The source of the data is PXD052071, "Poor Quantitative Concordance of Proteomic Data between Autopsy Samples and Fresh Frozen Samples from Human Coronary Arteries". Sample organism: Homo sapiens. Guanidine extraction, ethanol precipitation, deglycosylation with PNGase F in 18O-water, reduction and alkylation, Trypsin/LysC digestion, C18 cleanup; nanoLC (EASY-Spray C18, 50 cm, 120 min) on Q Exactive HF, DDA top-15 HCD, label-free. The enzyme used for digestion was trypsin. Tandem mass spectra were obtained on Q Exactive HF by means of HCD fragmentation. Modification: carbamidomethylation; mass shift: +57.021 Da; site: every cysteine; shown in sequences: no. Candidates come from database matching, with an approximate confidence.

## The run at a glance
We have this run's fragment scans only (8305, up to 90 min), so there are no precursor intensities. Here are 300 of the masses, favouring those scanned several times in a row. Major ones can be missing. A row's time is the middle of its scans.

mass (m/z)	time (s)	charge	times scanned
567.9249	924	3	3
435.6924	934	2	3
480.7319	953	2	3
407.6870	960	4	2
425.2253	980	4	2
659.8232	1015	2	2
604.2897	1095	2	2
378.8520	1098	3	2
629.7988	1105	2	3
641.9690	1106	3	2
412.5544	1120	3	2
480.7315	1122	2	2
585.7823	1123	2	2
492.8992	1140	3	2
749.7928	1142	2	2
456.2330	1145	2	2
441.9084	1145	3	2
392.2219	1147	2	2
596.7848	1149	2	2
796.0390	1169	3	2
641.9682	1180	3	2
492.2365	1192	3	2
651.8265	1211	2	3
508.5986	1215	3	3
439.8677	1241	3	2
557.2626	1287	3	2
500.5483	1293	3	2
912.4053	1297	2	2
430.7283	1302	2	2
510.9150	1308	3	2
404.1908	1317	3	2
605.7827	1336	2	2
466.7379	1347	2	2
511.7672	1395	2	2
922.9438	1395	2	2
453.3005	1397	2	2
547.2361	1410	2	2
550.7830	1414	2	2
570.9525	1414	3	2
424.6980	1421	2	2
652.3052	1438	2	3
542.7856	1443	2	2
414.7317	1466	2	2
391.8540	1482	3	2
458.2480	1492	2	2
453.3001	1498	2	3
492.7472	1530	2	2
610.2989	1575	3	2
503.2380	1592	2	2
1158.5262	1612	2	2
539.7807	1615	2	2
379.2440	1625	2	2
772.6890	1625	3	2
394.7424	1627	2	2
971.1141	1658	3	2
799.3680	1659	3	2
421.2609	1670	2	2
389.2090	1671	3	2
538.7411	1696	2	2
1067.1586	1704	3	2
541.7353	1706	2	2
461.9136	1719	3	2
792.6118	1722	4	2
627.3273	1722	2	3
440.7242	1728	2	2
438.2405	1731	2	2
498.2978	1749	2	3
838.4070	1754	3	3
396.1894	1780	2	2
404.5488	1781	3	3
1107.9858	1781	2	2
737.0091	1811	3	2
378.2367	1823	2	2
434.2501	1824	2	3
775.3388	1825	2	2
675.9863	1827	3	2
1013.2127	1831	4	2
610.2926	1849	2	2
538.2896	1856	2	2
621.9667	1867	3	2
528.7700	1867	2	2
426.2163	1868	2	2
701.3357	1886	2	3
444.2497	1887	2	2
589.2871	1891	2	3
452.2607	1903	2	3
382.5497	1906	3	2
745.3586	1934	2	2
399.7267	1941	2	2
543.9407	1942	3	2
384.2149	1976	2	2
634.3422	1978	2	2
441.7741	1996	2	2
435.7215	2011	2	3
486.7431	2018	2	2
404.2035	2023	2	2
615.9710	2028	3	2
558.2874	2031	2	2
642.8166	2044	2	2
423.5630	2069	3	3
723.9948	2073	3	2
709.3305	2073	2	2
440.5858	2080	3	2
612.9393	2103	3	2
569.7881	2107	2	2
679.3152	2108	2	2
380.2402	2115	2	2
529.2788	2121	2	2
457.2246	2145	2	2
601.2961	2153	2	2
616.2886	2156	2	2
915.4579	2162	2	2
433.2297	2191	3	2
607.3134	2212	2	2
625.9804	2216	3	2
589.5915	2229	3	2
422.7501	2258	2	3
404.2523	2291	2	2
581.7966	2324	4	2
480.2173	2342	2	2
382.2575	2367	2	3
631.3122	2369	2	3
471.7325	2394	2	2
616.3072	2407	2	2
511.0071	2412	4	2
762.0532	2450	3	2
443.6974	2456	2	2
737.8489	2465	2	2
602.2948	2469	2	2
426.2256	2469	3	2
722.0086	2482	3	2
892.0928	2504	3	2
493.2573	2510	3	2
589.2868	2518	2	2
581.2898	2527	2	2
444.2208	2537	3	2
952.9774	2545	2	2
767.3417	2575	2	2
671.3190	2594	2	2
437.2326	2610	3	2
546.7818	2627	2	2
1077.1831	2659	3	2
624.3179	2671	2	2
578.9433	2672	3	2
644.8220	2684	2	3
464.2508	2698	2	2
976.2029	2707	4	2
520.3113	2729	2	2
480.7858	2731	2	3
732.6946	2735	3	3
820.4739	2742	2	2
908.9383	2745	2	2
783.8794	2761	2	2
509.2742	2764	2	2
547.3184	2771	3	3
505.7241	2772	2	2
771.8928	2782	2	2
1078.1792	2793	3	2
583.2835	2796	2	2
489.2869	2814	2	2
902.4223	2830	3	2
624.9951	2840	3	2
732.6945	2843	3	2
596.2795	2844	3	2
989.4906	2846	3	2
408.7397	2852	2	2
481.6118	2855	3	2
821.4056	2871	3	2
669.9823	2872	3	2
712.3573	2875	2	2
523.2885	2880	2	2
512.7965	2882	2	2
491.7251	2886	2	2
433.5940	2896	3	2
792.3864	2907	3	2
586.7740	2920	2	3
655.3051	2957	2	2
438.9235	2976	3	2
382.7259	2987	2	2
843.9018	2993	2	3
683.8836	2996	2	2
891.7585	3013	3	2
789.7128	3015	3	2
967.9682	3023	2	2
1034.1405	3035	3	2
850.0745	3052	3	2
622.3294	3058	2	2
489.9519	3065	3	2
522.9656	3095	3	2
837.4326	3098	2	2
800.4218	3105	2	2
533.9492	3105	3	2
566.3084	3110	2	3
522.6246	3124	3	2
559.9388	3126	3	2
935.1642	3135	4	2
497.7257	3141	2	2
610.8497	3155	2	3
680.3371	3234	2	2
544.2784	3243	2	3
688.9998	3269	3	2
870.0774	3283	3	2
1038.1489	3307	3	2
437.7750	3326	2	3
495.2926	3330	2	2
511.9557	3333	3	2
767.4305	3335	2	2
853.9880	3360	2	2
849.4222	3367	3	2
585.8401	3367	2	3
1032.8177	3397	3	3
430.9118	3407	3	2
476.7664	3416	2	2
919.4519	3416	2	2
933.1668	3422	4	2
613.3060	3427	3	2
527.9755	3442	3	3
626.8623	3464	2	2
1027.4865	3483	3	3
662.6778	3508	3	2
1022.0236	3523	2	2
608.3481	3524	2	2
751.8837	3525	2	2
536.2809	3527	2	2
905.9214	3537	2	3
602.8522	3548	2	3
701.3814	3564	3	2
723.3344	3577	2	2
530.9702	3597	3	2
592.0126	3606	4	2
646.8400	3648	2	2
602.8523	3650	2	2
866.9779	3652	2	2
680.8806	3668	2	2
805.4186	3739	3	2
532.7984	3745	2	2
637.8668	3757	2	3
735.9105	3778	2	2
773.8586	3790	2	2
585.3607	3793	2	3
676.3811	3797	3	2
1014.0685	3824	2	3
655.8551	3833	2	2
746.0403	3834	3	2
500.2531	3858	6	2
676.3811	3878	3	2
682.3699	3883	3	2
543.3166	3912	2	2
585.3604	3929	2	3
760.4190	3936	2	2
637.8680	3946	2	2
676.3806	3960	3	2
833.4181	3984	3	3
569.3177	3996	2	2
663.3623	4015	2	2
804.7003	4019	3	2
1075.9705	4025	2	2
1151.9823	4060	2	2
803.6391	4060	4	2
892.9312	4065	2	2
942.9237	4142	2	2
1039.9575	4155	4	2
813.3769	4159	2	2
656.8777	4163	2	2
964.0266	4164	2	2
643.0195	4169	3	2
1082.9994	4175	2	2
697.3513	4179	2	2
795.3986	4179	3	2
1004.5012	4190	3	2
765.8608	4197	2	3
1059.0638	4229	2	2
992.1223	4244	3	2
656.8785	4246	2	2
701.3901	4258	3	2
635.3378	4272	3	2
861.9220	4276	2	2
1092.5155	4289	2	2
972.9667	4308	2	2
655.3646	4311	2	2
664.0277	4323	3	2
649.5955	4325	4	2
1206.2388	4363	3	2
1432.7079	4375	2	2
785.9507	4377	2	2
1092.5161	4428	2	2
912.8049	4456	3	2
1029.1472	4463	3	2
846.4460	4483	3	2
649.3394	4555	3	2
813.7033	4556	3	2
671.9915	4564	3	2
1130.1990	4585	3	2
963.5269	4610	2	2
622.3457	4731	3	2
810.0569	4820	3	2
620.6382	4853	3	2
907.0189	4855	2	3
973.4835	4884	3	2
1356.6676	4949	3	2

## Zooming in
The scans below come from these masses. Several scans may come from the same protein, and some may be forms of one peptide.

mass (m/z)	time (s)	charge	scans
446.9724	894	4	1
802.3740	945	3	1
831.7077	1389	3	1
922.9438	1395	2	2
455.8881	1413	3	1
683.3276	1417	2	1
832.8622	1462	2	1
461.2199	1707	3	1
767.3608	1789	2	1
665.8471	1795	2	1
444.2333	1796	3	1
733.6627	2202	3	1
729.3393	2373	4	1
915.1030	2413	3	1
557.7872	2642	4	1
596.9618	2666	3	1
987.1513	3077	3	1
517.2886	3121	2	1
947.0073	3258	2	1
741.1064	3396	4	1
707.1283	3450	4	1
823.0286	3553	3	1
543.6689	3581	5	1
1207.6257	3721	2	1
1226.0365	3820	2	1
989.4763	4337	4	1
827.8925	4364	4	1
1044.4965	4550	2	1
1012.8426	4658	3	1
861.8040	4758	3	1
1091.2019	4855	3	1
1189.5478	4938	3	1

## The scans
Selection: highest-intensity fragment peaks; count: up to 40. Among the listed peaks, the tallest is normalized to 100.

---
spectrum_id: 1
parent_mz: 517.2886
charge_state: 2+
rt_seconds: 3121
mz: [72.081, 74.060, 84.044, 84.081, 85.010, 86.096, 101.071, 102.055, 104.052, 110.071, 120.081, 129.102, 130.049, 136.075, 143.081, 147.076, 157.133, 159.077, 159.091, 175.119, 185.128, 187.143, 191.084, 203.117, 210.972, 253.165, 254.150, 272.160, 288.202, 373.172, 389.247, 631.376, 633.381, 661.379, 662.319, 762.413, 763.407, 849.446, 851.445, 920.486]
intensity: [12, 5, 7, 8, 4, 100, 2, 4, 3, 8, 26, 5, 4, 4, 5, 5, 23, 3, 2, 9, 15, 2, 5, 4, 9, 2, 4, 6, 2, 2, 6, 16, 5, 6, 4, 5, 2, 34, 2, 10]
Marked peaks:
y1 +R	175.119
y2 +L	288.202
y3 +T	389.247
y5 +LE	631.376
y6 +M	762.413
y7 +S	849.446
y8 +A	920.486
b2 +LA	185.128
b3 +S	272.160
b3-H2O	254.150
a2	157.133
AS internal	159.077
imm. T	74.060
imm. E-H2O	84.044
imm. L/I	86.096
imm. E	102.055
imm. M	104.052
Likeliest peptide: LASMLETLR, probability 99%
Protein: Caveolae-associated protein 3 (CAVIN3, Q969G5)

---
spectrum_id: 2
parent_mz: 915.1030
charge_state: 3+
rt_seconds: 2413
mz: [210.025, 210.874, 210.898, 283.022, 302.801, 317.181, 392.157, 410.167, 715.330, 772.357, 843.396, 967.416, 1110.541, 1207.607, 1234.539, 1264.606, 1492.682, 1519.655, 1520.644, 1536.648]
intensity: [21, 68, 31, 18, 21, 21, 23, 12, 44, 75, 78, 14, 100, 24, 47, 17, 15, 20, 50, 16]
Marked peaks:
y7	715.330
y8 +G	772.357
y9 +A	843.396
y12 +PGL	1110.541
y13 +P	1207.607
y14 +G	1264.606
b17	1536.648
b5-NH3	410.167
b11-NH3	967.416
b14-NH3	1234.539
b17-NH3	1519.655
Likeliest peptide: QGPSGASGERGPP[Oxidation]GPMGPPGLAGPP[Oxidation]GESGR, probability 35%
Protein: Collagen alpha-1(I) chain (COL1A1, P02452), if the peptide is right

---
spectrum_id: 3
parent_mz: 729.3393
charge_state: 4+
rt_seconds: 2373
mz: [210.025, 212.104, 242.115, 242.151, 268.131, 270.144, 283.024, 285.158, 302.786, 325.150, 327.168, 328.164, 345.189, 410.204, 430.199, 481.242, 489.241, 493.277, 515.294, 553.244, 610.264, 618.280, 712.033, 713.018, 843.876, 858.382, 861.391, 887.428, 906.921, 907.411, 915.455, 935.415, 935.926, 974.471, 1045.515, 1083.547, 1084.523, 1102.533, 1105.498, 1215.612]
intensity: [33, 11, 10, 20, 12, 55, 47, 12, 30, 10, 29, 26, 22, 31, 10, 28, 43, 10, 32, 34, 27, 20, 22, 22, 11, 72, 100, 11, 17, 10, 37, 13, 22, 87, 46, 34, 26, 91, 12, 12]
Marked peaks:
y3 +P[Oxidation]GR	345.189
y5 +GS	489.241
y6 +E	618.280
y9(2+) +P[Oxidation]GA	430.199
y18(2+)	858.382
y20(2+) +GP	935.415
b3 +GPP[Oxidation]	268.131
b4 +G	325.150
b6 +PM	553.244
b7 +G	610.264
b10 +PPG	861.391
b11 +L	974.471
b12 +A	1045.515
b13 +G	1102.533
y3-NH3	328.164
b13-H2O	1084.523
GAP[Oxidation] internal	242.115
GLA internal	242.151
PPGLAG internal	493.277
Likeliest peptide: GPP[Oxidation]GPMGPPGLAGPP[Oxidation]GESGREGAP[Oxidation]GAEGSP[Oxidation]GR, probability 35%
Protein: Collagen alpha-1(I) chain (COL1A1, P02452), if the peptide is right

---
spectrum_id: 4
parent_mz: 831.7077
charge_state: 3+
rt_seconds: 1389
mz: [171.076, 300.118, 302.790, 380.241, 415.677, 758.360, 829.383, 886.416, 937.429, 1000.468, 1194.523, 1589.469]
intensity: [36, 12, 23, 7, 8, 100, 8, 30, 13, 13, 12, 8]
Marked peaks:
y7	758.360
y8 +A	829.383
y9 +G	886.416
y10 +N	1000.468
b11	937.429
b14 +P[Oxidation]GS	1194.523
P[Oxidation]G internal	171.076
GEP[Oxidation] internal	300.118
Likeliest peptide: GDAGPAGPKGEP[Oxidation]GSP[Oxidation]GENGAP[Oxidation]GQMGPR, probability 35%
Protein: Collagen alpha-1(I) chain (COL1A1, P02452), if the peptide is right

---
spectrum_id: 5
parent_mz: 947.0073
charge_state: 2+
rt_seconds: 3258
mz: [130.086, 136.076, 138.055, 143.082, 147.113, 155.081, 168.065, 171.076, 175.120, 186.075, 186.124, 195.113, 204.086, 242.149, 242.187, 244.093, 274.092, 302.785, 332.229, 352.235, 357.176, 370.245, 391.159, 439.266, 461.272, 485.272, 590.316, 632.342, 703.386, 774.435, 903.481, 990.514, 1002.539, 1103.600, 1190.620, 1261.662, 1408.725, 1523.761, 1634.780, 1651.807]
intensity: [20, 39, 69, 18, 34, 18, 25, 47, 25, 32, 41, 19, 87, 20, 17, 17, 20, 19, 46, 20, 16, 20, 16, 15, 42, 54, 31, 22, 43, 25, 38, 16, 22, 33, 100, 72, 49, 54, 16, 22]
Marked peaks:
y1 +K	147.113
y3 +GK	332.229
y4 +E	461.272
y5 +E	590.316
y7 +AL	774.435
y8 +E	903.481
y9 +V	1002.539
y10 +T	1103.600
y12 +AS	1261.662
y13 +F	1408.725
y14 +D	1523.761
y15 +Q	1651.807
b2 +KL	242.187
b3 +Q	370.245
b4 +D	485.272
b5 +F	632.342
b6 +A	703.386
b9 +STV	990.514
b11 +EA	1190.620
y1-NH3	130.086
y15-NH3	1634.780
b3-H2O	352.235
GK internal	186.124
LQ internal	242.149
QD internal	244.093
LQD internal	357.176
QDF internal	391.159
Likeliest peptide: KLQDFASTVEALEEGKK, probability 90%
Protein: Myosin-11 (MYH11, P35749)

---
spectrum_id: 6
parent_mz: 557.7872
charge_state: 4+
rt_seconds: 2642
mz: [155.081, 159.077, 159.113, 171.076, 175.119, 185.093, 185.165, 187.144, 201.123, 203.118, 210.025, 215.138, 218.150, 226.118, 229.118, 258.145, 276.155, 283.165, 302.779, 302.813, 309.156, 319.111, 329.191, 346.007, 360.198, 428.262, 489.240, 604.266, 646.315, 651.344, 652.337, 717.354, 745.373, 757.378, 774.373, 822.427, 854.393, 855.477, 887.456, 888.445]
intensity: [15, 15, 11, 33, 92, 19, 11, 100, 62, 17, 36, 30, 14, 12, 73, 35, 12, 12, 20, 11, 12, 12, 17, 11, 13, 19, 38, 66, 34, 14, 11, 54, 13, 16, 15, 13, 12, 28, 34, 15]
Marked peaks:
y1 +R	175.119
y3 +AN	360.198
y4 +E	489.240
y5 +D	604.266
y6 +L	717.354
b7	855.477
Likeliest peptide: RQIENTLKEGNDILDEANR, probability 90%
Protein: Laminin subunit alpha-2 (LAMA2, P24043)

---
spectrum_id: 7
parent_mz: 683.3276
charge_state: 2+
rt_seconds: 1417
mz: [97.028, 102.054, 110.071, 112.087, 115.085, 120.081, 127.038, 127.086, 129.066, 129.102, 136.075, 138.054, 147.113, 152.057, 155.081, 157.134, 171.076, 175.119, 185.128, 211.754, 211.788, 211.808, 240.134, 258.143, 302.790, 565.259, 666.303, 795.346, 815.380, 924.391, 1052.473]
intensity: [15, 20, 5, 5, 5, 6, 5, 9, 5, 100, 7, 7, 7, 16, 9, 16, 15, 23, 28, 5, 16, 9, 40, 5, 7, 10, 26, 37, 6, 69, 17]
Marked peaks:
y1 +R	175.119
y5	565.259
y6 +T	666.303
y7 +E	795.346
y8 +E	924.391
y9 +K	1052.473
b2 +LA	185.128
a2	157.134
EK-H2O internal	240.134
EK internal	258.143
imm. E	102.054
imm. R-NH3	112.087
Likeliest peptide: LAEKEETGMAMR, probability 99%
Protein: Protein-glutamine gamma-glutamyltransferase 2 (TGM2, P21980)

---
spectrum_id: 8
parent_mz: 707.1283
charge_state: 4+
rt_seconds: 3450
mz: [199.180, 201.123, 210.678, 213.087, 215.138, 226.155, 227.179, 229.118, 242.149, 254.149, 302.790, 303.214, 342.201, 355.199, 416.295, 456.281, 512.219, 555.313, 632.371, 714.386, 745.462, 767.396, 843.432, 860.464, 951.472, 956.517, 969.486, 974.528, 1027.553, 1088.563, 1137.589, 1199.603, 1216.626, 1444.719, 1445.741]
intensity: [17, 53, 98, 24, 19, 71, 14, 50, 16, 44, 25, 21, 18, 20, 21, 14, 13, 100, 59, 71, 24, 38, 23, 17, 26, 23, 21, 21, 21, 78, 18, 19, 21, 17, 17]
Marked peaks:
y2 +RK	303.214
y3 +L	416.295
y5 +SE	632.371
y6 +I	745.462
y8 +ND	974.528
y9 +N	1088.563
y10 +Q	1216.626
y12 +DL	1444.719
y8-H2O	956.517
y10-NH3	1199.603
b11-H2O	1137.589
b16-H2O(2+)	860.464
LLD internal	342.201
PKE internal	355.199
PKEIS internal	555.313
Likeliest peptide: SVPKEISPDTTLLDLQNNDISELRK, probability 90%
Protein: Biglycan (BGN, P21810)
Likely interfering peptide: GTLLALEGPGLSQR (2+, m/z 706.40): b5 456.281, y7 714.386, y8 843.432, y10 1027.553

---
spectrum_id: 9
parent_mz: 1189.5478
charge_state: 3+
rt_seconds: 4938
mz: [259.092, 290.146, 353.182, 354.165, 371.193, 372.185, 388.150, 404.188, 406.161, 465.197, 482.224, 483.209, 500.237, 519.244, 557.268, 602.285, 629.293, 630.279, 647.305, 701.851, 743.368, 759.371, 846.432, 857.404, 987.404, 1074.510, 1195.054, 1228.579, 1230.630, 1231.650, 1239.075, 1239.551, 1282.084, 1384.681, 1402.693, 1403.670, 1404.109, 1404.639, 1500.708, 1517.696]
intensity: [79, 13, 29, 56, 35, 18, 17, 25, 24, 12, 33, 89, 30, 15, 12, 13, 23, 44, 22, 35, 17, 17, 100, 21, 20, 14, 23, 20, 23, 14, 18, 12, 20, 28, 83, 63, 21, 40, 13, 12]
Marked peaks:
y2 +DR	290.146
y3 +N	404.188
y7	846.432
y12	1402.693
y12(2+)	701.851
y13(2+) +N[Deamidated]	759.371
y19(2+)	1195.054
y21(2+) +SS	1282.084
b3 +QLE	371.193
b4 +E	500.237
b5 +F	647.305
y12-H2O	1384.681
b3-H2O	353.182
b3-NH3	354.165
b4-H2O	482.224
b4-NH3	483.209
b5-H2O	629.293
b5-NH3	630.279
b6-NH3	743.368
b7-NH3	857.404
EE internal	259.092
EEF-H2O internal	388.150
EEF internal	406.161
FWM internal	465.197
LEEF internal	519.244
Likeliest peptide: QLEEFLNQSSPFYFWMN[Deamidated]GDRIDSLLENDR picked at isotope +2, probability 90%
Protein: Clusterin (CLU, P10909)

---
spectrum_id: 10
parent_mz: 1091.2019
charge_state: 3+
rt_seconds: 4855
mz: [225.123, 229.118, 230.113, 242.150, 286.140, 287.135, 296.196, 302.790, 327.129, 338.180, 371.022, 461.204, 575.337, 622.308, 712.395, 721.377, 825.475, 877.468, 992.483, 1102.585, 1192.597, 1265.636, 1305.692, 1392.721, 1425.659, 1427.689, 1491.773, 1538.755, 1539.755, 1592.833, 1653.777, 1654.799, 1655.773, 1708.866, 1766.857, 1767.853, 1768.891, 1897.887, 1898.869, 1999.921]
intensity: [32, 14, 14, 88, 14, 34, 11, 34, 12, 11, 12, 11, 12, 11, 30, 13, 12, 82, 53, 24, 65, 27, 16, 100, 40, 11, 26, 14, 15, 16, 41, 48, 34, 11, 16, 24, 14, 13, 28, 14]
Marked peaks:
y5	575.337
y6 +H	712.395
y7 +L	825.475
y9 +NY	1102.585
y10 +Y	1265.636
y11 +C	1425.659
y12 +L	1538.755
y13 +D	1653.777
y14 +L	1766.857
y15 +M	1897.887
b2 +LQ	242.150
b2-NH3	225.123
TMLD internal	461.204
y12 13C	1539.755
y14 13C	1767.853
Likeliest peptide: LQTN[Deamidated]AMDGLVNLTMLDLCYNYLHDSLLK picked at isotope +2, probability 50%; else LQTNAMDGLVN[Deamidated]LTMLDLCYNYLHDSLLK picked at isotope +2, probability 35%
Protein: Osteomodulin (OMD, Q99983)

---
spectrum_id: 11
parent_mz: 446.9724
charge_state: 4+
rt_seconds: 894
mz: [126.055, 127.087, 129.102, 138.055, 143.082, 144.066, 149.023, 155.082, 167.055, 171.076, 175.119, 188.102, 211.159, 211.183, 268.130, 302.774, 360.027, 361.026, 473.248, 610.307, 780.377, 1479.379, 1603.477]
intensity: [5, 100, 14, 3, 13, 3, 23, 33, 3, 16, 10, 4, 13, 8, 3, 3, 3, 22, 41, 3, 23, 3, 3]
Marked peaks:
y1 +R	175.119
b2 +GP	155.082
a2	127.087
Likeliest peptide: GPPGPMGPPGLAGPPGESGR, probability 60%
Protein: Collagen alpha-1(I) chain (COL1A1, P02452), if the peptide is right

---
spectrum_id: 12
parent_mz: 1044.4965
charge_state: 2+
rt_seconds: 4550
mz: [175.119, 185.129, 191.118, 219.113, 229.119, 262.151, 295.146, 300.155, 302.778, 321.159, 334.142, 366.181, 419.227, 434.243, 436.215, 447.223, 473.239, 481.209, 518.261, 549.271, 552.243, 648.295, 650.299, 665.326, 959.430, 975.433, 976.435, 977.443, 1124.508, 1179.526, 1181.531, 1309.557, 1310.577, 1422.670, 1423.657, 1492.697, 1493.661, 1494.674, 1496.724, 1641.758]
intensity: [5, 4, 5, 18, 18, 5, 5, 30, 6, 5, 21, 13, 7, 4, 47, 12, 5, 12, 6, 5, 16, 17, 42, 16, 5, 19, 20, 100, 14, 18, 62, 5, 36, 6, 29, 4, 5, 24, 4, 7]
Marked peaks:
y1 +R	175.119
y2 +S	262.151
y4 +SS	436.215
y6 +PN[Deamidated]	648.295
y9 +PTE	975.433
y11 +GF	1179.526
y14 +ALE	1492.697
b2 +LD	229.119
b3 +A	300.155
b4 +F	447.223
b6 +FA	665.326
a4	419.227
DAF internal	334.142
AFF internal	366.181
DAFF internal	481.209
y9 13C	976.435
y9 13C2	977.443
Likeliest peptide: LDAFFALEGFPTEPN[Deamidated]SSSR picked at isotope +2, probability 60%
Protein: Extracellular superoxide dismutase [Cu-Zn] (SOD3, P08294), if the peptide is right

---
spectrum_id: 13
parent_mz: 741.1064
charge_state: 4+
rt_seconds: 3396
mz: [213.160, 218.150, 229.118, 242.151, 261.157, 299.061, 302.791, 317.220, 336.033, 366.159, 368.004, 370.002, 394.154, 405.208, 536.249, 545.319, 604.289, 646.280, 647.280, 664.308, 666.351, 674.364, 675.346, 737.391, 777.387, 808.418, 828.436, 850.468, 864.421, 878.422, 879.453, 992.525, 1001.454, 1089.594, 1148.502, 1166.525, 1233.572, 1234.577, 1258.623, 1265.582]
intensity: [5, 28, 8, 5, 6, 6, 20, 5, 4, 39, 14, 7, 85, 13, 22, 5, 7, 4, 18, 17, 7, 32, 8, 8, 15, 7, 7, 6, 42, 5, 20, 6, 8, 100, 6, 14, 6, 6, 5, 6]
Marked peaks:
y2 +NK	261.157
y4 +GS	405.208
y5 +M	536.249
y6 +Q	664.308
y7 +L	777.387
y8 +S	864.421
b4	545.319
b5 +E	674.364
b7 +PG	828.436
b11	1258.623
y6-NH3	647.280
Likeliest peptide: RQIFEPGLGMEHCDTLNVSLQMGSNK, probability 90%
Protein: Calponin-1 (CNN1, P51911)

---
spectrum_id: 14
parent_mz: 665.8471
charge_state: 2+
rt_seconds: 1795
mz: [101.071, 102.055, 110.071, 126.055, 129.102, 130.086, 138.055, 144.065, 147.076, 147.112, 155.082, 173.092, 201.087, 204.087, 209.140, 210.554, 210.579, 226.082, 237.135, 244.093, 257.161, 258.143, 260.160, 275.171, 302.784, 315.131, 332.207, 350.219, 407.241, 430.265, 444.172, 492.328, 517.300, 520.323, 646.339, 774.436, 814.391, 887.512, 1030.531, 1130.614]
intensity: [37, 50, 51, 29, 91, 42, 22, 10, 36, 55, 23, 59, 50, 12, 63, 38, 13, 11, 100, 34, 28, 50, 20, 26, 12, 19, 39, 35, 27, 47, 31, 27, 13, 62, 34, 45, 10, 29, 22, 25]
Marked peaks:
y1 +K	147.112
y2 +Q	275.171
y4 +LE	517.300
y5 +E	646.339
y6 +K	774.436
y7 +L	887.512
y9 +NE	1130.614
b2 +AE	201.087
b3 +N	315.131
b4 +E	444.172
b7 +LKE	814.391
y1-H2O	129.102
y1-NH3	130.086
y2-H2O	257.161
y2-NH3	258.143
a2	173.092
imm. Q	101.071
imm. E	102.055
Likeliest peptide: AENELKELEQK, probability 99%
Protein: Myosin-11 (MYH11, P35749)

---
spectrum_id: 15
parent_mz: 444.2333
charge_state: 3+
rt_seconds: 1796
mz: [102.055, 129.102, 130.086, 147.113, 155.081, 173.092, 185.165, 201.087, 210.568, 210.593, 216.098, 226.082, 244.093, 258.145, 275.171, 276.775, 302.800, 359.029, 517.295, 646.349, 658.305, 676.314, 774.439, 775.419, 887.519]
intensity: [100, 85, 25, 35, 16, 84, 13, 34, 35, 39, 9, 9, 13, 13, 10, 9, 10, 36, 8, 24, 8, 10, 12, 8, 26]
Same neutral mass as scan 14, at another charge and at about the same time. Recurring here: that scan's b2, y1, y2, y4, y5, y6 and y7.
Marked peaks:
y1 +K	147.113
y2 +Q	275.171
y4 +LE	517.295
y5 +E	646.349
y6 +K	774.439
y7 +L	887.519
b2 +AE	201.087
y1-H2O	129.102
y1-NH3	130.086
y2-NH3	258.145
a2	173.092
EN-CO internal	216.098
EN-H2O internal	226.082
EN internal	244.093
imm. E	102.055
Likeliest peptide: AENELKELEQK, probability 99%
Protein: Myosin-11 (MYH11, P35749)

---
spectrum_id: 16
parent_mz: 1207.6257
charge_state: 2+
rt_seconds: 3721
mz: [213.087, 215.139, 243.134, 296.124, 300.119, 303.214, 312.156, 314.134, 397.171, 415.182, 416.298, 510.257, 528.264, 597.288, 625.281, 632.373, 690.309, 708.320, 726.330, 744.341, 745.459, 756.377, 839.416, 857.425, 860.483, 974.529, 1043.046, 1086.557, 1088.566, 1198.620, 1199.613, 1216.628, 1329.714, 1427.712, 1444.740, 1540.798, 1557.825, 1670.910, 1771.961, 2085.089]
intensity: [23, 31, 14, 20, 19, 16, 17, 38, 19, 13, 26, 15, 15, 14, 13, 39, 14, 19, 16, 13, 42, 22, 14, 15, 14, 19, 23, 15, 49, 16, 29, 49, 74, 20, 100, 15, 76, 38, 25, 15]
Against scan 8, this peptide measures about 411.25 Da lighter. Recurring here: scan 8's y2, y3, y5, y6, y8, y9, y10 and y12.
Marked peaks:
y2 +RK	303.214
y3 +L	416.298
y5 +SE	632.373
y6 +I	745.459
y7 +D	860.483
y8 +N	974.529
y9 +N	1088.566
y10 +Q	1216.628
y11 +L	1329.714
y12 +D	1444.740
y13 +L	1557.825
y14 +L	1670.910
y15 +T	1771.961
y18 +PDT	2085.089
y18(2+)	1043.046
y19(2+) +S	1086.557
b2 +EI	243.134
b7	744.341
b8 +L	857.425
b11 +LDL	1198.620
y10-NH3	1199.613
y12-NH3	1427.712
y13-NH3	1540.798
b3-H2O	312.156
b6-H2O	625.281
b7-H2O	726.330
b8-H2O	839.416
a2	215.139
PD internal	213.087
PDT-H2O internal	296.124
SPD internal	300.119
PDT internal	314.134
PDTT internal	415.182
PDTTL internal	528.264
Likeliest peptide: EISPDTTLLDLQNNDISELRK, probability 99%
Protein: Biglycan (BGN, P21810)

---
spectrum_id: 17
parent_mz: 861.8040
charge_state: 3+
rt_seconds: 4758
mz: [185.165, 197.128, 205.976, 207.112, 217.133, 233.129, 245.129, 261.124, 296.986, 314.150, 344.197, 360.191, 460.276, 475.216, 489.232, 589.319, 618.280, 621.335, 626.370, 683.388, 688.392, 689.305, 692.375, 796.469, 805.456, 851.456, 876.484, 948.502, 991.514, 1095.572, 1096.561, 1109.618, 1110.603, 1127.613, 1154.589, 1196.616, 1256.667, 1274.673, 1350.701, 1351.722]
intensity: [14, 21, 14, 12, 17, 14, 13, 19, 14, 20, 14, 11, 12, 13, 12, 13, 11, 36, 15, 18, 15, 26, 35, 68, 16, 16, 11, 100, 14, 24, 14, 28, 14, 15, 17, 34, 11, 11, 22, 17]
Marked peaks:
y4	460.276
y5 +E	589.319
y6 +V	688.392
y7 +Y	851.456
y8 +P	948.502
y9 +F	1095.572
y10 +T	1196.616
b5	626.370
b6 +G	683.388
b7 +L	796.469
b10 +PFS	1127.613
b10-H2O	1109.618
b11-H2O	1256.667
a2	185.165
PF-CO internal	217.133
PY-CO internal	233.129
PF internal	245.129
PY internal	261.124
PYV internal	360.191
PYVE internal	489.232
PYVEE internal	618.280
Likeliest peptide: LVYHLGLPFSFLTFPYVEEAIK, probability 99%
Protein: Selenoprotein P (SELENOP, P49908)

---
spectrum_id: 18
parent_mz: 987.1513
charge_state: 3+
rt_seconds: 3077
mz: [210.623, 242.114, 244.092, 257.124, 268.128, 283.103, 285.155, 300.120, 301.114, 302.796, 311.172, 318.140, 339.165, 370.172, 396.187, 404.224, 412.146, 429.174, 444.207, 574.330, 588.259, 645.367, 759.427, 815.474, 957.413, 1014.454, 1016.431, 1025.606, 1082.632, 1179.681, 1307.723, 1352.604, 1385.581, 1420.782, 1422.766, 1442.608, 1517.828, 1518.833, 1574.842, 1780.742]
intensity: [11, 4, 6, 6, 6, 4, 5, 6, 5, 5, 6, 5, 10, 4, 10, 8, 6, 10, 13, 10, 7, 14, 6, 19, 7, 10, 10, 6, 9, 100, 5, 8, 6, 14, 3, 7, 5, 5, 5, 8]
Marked peaks:
y11	1385.581
y12 +G	1442.608
b13	1517.828
b13(2+)	759.427
b14 +G	1574.842
b13 13C	1518.833
Likeliest peptide: QSSSLITHRRIHTGVRPHQCDECGK, probability 60%
Protein: Zinc finger protein 256 (ZNF256, Q9Y2P7), if the peptide is right

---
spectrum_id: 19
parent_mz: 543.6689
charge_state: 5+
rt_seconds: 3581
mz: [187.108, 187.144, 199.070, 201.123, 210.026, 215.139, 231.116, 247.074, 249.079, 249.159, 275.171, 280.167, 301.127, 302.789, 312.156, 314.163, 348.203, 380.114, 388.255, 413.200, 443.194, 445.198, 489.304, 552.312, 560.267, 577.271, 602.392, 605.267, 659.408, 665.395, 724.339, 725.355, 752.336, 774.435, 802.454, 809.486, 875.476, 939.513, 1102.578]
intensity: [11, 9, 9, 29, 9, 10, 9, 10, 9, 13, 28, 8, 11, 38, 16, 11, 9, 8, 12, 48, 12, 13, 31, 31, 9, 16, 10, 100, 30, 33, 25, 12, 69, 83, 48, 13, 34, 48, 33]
Marked peaks:
y4	552.312
y5 +L	665.395
y6 +H	802.454
y7 +H	939.513
y8 +Y	1102.578
b2 +MN[Deamidated]	247.074
b4-H2O	443.194
PLH internal	348.203
PSID internal	413.200
Likeliest peptide: MN[Deamidated]LTVMCPSIDPLHYHHLTYIR picked at isotope +2, probability 90%
Protein: Osteomodulin (OMD, Q99983)

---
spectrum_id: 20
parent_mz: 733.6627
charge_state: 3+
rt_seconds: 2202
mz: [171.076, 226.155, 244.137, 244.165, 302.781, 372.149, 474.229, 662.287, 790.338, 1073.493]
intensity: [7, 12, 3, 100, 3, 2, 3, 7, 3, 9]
Marked peaks:
y2 +PK	244.165
y2-H2O	226.155
Likeliest peptide: [Acetyl]-MQQAPQPYEFFSEENSPK, probability 60%
Protein: Son of sevenless homolog 2 (SOS2, Q07890), if the peptide is right

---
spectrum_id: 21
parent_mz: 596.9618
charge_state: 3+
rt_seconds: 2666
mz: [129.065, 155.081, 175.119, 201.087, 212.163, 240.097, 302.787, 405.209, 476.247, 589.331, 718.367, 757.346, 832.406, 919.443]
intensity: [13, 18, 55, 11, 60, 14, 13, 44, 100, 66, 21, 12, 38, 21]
Marked peaks:
y1 +R	175.119
y3 +TE	405.209
y4 +A	476.247
y5 +L	589.331
y6 +E	718.367
y7 +N	832.406
y8 +S	919.443
b7	757.346
b2-H2O	155.081
AE internal	201.087
Likeliest peptide: ATQQAEQLSNELATER, probability 99%
Protein: Myosin-11 (MYH11, P35749)

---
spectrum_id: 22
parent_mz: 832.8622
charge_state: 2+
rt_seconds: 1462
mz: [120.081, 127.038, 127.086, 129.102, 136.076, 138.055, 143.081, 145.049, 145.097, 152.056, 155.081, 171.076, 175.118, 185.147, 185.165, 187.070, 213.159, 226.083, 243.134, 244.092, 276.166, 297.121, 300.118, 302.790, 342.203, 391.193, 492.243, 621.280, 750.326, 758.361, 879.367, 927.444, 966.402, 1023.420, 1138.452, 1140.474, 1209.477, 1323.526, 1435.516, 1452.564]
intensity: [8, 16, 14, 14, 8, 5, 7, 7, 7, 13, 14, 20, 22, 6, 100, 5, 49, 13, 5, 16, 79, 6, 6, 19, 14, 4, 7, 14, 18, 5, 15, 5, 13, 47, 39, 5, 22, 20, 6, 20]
Marked peaks:
y1 +R	175.118
y2 +T	276.166
y3 +D	391.193
y4 +T	492.243
y5 +E	621.280
y6 +E	750.326
y7 +E	879.367
y8 +S	966.402
y9 +G	1023.420
y10 +D	1138.452
y11 +A	1209.477
y12 +N	1323.526
y13 +E	1452.564
b2 +VI	213.159
b3 +E	342.203
a2	185.165
AD internal	187.070
EN-H2O internal	226.083
IE internal	243.134
EN internal	244.092
Likeliest peptide: VIENADGSEEETDTR, probability 99%
Protein: Myosin-11 (MYH11, P35749)

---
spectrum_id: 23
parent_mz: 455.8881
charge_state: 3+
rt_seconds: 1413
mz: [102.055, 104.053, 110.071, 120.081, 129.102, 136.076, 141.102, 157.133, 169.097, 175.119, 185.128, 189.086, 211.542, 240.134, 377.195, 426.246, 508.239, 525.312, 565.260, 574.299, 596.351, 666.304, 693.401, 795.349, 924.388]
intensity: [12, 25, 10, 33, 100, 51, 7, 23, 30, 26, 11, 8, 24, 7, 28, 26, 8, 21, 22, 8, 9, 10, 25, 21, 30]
The same neutral mass as scan 7, in a different charge state and at about the same time. The peaks in common include that scan's b2, y1, y5, y6, y7 and y8.
Marked peaks:
y1 +R	175.119
y3 +AM	377.195
y4 +M	508.239
y5 +G	565.260
y6 +T	666.304
y7 +E	795.349
y8 +E	924.388
b2 +LA	185.128
a2	157.133
imm. E	102.055
imm. M	104.053
Likeliest peptide: LAEKEETGMAMR, probability 99%
Protein: Protein-glutamine gamma-glutamyltransferase 2 (TGM2, P21980)
Likely interfering peptide: SEPAVGPPR (2+, m/z 455.24): y4 426.246, y5 525.312, y6 596.351, y7 693.401

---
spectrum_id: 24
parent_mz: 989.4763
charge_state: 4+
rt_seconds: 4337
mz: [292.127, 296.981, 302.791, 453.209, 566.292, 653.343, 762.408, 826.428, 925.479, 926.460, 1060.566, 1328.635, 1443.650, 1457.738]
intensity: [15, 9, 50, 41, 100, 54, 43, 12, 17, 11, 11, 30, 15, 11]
Marked peaks:
y11	1328.635
y12 +N[Deamidated]	1443.650
b4	453.209
b5 +I	566.292
b7 +PV	762.408
b8 +Y	925.479
y14-H2O(2+)	826.428
YQ internal	292.127
Likeliest peptide: VSEHIPVYQQEENQTDVWTLLN[Deamidated]GSKDDFLIYDR picked at isotope +2, probability 55%
Protein: Selenoprotein P (SELENOP, P49908), if the peptide is right

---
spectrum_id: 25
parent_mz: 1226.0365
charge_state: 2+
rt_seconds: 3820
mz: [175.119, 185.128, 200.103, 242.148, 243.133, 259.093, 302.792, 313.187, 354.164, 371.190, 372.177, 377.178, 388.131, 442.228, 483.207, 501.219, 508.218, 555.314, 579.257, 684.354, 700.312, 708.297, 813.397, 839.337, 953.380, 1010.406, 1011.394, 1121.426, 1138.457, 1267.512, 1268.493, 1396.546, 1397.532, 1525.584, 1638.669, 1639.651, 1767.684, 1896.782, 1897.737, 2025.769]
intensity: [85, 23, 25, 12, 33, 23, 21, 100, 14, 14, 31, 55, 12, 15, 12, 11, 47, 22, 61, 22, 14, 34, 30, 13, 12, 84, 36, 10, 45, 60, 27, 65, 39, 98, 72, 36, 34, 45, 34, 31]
Marked peaks:
y1 +R	175.119
y3 +SD	377.178
y4 +M	508.218
y5 +A	579.257
y6 +E	708.297
y7 +M	839.337
y8 +N	953.380
y9 +G	1010.406
y10 +Q	1138.457
y11 +E	1267.512
y12 +E	1396.546
y13 +E	1525.584
y14 +L	1638.669
b2 +IA	185.128
b3 +Q	313.187
b5 +LE	555.314
b6 +E	684.354
b7 +E	813.397
y10-NH3	1121.426
AQ internal	200.103
QL internal	242.148
LE internal	243.133
EE internal	259.093
LEE-H2O internal	354.164
QLE internal	371.190
LEE internal	372.177
AQLE internal	442.228
LEEE internal	501.219
Likeliest peptide: IAQLEEELEEEQGNMEAMSDR, probability 99%
Protein: Myosin-11 (MYH11, P35749)

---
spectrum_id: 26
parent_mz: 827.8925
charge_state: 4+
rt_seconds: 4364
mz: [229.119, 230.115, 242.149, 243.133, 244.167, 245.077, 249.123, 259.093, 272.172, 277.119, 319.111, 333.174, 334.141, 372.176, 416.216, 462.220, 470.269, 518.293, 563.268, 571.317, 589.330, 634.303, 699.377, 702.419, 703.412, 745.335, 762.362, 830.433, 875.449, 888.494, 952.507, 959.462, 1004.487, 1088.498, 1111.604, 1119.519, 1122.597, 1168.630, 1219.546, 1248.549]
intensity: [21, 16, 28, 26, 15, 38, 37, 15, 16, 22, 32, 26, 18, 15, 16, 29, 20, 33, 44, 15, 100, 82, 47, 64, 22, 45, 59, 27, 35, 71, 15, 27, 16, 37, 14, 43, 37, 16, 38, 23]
Marked peaks:
y3 +DAK	333.174
y4 +E	462.220
y5 +T	563.268
y6 +A	634.303
y7 +Q	762.362
y8 +L	875.449
y9 +E	1004.487
y10 +D	1119.519
y11 +E	1248.549
b4	470.269
b5 +T	571.317
b6 +Q	699.377
b7 +M	830.433
b8 +E	959.462
b9 +E	1088.498
b10 +M	1219.546
y7-NH3	745.335
TQ internal	230.115
QL internal	242.149
LE internal	243.133
ED internal	245.077
EE internal	259.093
LEE internal	372.176
Likeliest peptide: RALETQMEEMKTQLEELEDELQATEDAK, probability 99%
Protein: Myosin-11 (MYH11, P35749)

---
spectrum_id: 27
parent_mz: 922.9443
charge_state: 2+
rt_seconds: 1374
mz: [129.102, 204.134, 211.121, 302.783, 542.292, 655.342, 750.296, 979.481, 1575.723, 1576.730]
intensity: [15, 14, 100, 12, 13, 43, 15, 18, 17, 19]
Marked peaks:
y2 +GK	204.134
y6	542.292
y7 +P[Oxidation]	655.342
y11	979.481
y18	1575.723
a2	129.102
y18 13C	1576.730
Likeliest peptide: VGP[Oxidation]P[Oxidation]GPSGNAGPP[Oxidation]GP[Oxidation]P[Oxidation]GPAGK, probability 25%; else VGPP[Oxidation]GP[Oxidation]SGNAGPP[Oxidation]GP[Oxidation]P[Oxidation]GPAGK, probability 5%
The site of the modification is ambiguous.
Protein: Collagen alpha-1(I) chain (COL1A1, P02452), if the peptide is right

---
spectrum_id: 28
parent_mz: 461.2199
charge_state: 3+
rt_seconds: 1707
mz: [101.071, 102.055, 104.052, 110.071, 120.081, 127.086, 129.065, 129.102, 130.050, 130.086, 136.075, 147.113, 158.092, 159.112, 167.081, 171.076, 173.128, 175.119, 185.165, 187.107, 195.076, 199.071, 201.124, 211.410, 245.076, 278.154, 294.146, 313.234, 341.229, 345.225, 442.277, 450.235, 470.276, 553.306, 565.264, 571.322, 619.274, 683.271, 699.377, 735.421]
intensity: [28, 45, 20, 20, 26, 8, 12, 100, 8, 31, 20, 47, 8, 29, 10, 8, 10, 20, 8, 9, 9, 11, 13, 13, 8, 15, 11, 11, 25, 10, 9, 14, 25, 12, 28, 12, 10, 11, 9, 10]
Against scan 26, the neutral mass is about 1926.90 Da lighter. Recurring here: scan 26's b4, b5 and b6.
Marked peaks:
y1 +K	147.113
y2 +M	278.154
y5 +M[Oxidation]EE	683.271
b3 +RAL	341.229
b4 +E	470.276
b5 +T	571.322
b6 +Q	699.377
y1-H2O	129.102
y1-NH3	130.086
y5-CH4SO	619.274
b5-H2O	553.306
a3	313.234
a4	442.277
imm. Q	101.071
imm. E	102.055
imm. M	104.052
Likeliest peptide: RALETQM[Oxidation]EEMK, probability 85%; else RALETQMEEM[Oxidation]K, probability 10%
The site of the modification is ambiguous.
Protein: Myosin-11 (MYH11, P35749)

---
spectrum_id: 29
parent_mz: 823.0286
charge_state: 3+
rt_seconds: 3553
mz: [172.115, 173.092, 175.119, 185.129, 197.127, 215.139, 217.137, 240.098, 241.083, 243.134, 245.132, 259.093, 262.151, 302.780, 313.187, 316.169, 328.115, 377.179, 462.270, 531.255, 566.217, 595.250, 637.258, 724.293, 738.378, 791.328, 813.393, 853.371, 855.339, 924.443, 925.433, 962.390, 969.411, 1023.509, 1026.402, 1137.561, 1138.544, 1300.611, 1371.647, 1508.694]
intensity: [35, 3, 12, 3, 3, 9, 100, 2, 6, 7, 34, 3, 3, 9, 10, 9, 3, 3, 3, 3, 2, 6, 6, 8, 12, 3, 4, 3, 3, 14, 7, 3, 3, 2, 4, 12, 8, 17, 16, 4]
Compared with scan 25, this peptide measures about 16.01 Da heavier. Shared peaks include that scan's b2, b3, b7, y1 and y3. Shifted by that mass: that scan's y5 to 595.250, y6 to 724.293, y7 to 855.339, y9 to 1026.402.
Marked peaks:
y1 +R	175.119
y3 +SD	377.179
y5 +AM[Oxidation]	595.250
y6 +E	724.293
y7 +M	855.339
y9 +GN	1026.402
b2 +IA	185.129
b3 +Q	313.187
b7	813.393
y5-CH4SO	531.255
Likeliest peptide: IAQLEEELEEEQGNMEAM[Oxidation]SDR, probability 90%
Protein: Myosin-11 (MYH11, P35749)

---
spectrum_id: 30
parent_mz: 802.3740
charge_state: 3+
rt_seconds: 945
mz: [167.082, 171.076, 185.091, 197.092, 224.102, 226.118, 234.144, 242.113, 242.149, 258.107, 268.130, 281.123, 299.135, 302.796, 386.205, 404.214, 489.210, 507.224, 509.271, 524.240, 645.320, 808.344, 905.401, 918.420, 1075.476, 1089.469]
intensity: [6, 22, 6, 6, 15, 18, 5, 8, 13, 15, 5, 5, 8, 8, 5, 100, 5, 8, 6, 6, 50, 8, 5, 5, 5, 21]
Marked peaks:
y2 +SK	234.144
y4 +P[Oxidation]G	404.214
y7 +P[Oxidation]GA	645.320
y10 +SGE	918.420
y12 +GN	1089.469
b3 +GPS	242.113
b4 +G	299.135
b6 +PQ	524.240
b10	808.344
b11 +P	905.401
b13 +P[Oxidation]G	1075.476
y4-H2O	386.205
b3-H2O	224.102
b4-H2O	281.123
b6-NH3	507.224
PS-H2O internal	167.082
GP[Oxidation] internal	171.076
PS internal	185.091
PQ internal	226.118
P[Oxidation]K internal	242.149
P[Oxidation]GS internal	258.107
GPP[Oxidation] internal	268.130
PP[Oxidation]GP[Oxidation]K internal	509.271
Likeliest peptide: GPSGPQGP[Oxidation]GGPP[Oxidation]GP[Oxidation]KGNSGEP[Oxidation]GAP[Oxidation]GSK, probability 15%; else GPSGPQGP[Oxidation]GGP[Oxidation]P[Oxidation]GPKGNSGEP[Oxidation]GAP[Oxidation]GSK, probability 10%
The site of the modification is ambiguous.
Protein: Collagen alpha-1(I) chain (COL1A1, P02452), if the peptide is right

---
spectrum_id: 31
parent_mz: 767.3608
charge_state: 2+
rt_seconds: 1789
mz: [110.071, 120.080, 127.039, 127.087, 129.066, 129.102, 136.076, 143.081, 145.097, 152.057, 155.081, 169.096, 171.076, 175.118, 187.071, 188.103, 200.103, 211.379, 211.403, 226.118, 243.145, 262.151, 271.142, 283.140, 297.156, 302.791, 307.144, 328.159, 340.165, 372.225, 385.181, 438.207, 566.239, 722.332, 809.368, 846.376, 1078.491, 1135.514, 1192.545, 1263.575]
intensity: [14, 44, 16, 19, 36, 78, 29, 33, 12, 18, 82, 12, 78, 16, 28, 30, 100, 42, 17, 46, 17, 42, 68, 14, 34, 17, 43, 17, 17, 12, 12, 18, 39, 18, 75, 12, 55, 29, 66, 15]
Marked peaks:
y2 +CK	307.144
y4 +CV	566.239
y6 +GV	722.332
y7 +S	809.368
y10 +P[Oxidation]GV	1078.491
y11 +G	1135.514
y12 +G	1192.545
y13 +A	1263.575
b2 +AG	129.066
b3 +A	200.103
b4 +A	271.142
y1-H2O	129.102
b7-H2O	438.207
a4	243.145
AA internal	143.081
GP[Oxidation] internal	171.076
Likeliest peptide: AGAAAGGP[Oxidation]GVSGVCVCK, probability 70%
Protein: Insulin-like growth factor-binding protein 7 (IGFBP7, Q16270), if the peptide is right

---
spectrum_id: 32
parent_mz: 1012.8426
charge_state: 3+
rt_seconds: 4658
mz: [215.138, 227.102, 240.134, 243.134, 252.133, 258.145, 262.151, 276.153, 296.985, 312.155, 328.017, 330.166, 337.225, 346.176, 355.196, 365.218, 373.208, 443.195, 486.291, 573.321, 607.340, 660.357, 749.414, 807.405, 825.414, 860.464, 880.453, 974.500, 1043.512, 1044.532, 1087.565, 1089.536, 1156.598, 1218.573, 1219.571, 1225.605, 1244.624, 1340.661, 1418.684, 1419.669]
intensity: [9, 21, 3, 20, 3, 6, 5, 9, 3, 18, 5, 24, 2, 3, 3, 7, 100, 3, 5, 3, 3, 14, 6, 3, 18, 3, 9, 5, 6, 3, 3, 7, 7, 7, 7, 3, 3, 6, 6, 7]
Marked peaks:
y2 +EK	276.153
y3 +P	373.208
y4 +I	486.291
y5 +S	573.321
y6 +S	660.357
y8 +SI	860.464
y9 +N	974.500
y10 +N[Deamidated]	1089.536
y11 +E	1218.573
y13 +SL	1418.684
b2 +LE	243.134
b3 +S	330.166
b8	825.414
b13	1340.661
y2-H2O	258.145
y3-H2O	355.196
b3-H2O	312.155
b4-H2O	443.195
b8-H2O	807.405
a2	215.138
PE internal	227.102
PPG internal	252.133
PPGL internal	365.218
y11 13C	1219.571
Likeliest peptide: LESMPPGLPSSLMYLSLEN[Deamidated]NSISSIPEK picked at isotope +2, probability 75%; else LESMPPGLPSSLMYLSLENN[Deamidated]SISSIPEK picked at isotope +2, probability 10%
Protein: Osteomodulin (OMD, Q99983)

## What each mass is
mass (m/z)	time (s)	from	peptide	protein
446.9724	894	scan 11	GPPGPMGPPGLAGPPGESGR (uncertain)	COL1A1, if the peptide is right
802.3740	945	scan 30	GPSGPQGP[Oxidation]GGPP[Oxidation]GP[Oxidation]KGNSGEP[Oxidation]GAP[Oxidation]GSK (only a guess)	COL1A1, if the peptide is right
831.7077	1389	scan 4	GDAGPAGPKGEP[Oxidation]GSP[Oxidation]GENGAP[Oxidation]GQMGPR (only a guess)	COL1A1, if the peptide is right
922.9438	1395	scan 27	VGP[Oxidation]P[Oxidation]GPSGNAGPP[Oxidation]GP[Oxidation]P[Oxidation]GPAGK (only a guess)	COL1A1, if the peptide is right
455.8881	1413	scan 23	LAEKEETGMAMR	TGM2
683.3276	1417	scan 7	LAEKEETGMAMR	TGM2
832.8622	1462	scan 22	VIENADGSEEETDTR	MYH11
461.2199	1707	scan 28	RALETQM[Oxidation]EEMK (site uncertain)	MYH11
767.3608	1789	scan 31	AGAAAGGP[Oxidation]GVSGVCVCK (uncertain)	IGFBP7, if the peptide is right
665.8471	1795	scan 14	AENELKELEQK	MYH11
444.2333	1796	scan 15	AENELKELEQK	MYH11
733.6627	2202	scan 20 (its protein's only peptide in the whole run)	[Acetyl]-MQQAPQPYEFFSEENSPK (uncertain)	SOS2, if the peptide is right (rests on one peptide)
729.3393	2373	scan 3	GPP[Oxidation]GPMGPPGLAGPP[Oxidation]GESGREGAP[Oxidation]GAEGSP[Oxidation]GR (only a guess)	COL1A1, if the peptide is right
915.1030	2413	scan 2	QGPSGASGERGPP[Oxidation]GPMGPPGLAGPP[Oxidation]GESGR (only a guess)	COL1A1, if the peptide is right
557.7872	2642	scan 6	RQIENTLKEGNDILDEANR	LAMA2
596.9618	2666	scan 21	ATQQAEQLSNELATER	MYH11
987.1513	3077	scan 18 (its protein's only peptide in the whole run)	QSSSLITHRRIHTGVRPHQCDECGK (uncertain)	ZNF256, if the peptide is right (rests on one peptide)
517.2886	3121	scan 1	LASMLETLR	CAVIN3
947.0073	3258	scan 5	KLQDFASTVEALEEGKK	MYH11
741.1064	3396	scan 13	RQIFEPGLGMEHCDTLNVSLQMGSNK	CNN1
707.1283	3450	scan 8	SVPKEISPDTTLLDLQNNDISELRK	BGN
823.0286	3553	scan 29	IAQLEEELEEEQGNMEAM[Oxidation]SDR	MYH11
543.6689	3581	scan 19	MN[Deamidated]LTVMCPSIDPLHYHHLTYIR picked at isotope +2	OMD
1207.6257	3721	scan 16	EISPDTTLLDLQNNDISELRK	BGN
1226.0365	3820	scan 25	IAQLEEELEEEQGNMEAMSDR	MYH11
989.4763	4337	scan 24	VSEHIPVYQQEENQTDVWTLLN[Deamidated]GSKDDFLIYDR picked at isotope +2 (uncertain)	SELENOP, if the peptide is right
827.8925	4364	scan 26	RALETQMEEMKTQLEELEDELQATEDAK	MYH11
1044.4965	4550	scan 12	LDAFFALEGFPTEPN[Deamidated]SSSR picked at isotope +2 (uncertain)	SOD3, if the peptide is right
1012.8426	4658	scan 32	LESMPPGLPSSLMYLSLEN[Deamidated]NSISSIPEK picked at isotope +2 (uncertain)	OMD
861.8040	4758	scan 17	LVYHLGLPFSFLTFPYVEEAIK	SELENOP
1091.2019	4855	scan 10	LQTN[Deamidated]AMDGLVNLTMLDLCYNYLHDSLLK picked at isotope +2 (uncertain)	OMD
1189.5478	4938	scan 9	QLEEFLNQSSPFYFWMN[Deamidated]GDRIDSLLENDR picked at isotope +2	CLU

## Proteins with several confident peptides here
- Scans 5, 14, 15, 21, 22, 25, 26, 28 and 29: 7 peptides of Myosin-11 (MYH11, P35749). These scans cover residues 871-881, 1379-1395, 1535-1562, 1738-1758, 1762-1777 and 1947-1961 of its 1972 residues.
- Scans 8 and 16: 2 peptides of Biglycan (BGN, P21810). These scans cover residues 83-107 of its 368 residues.
- Scans 10, 19 and 32: 3 peptides of Osteomodulin (OMD, Q99983). These scans cover residues 177-204, 224-251 and 315-336 of its 421 residues.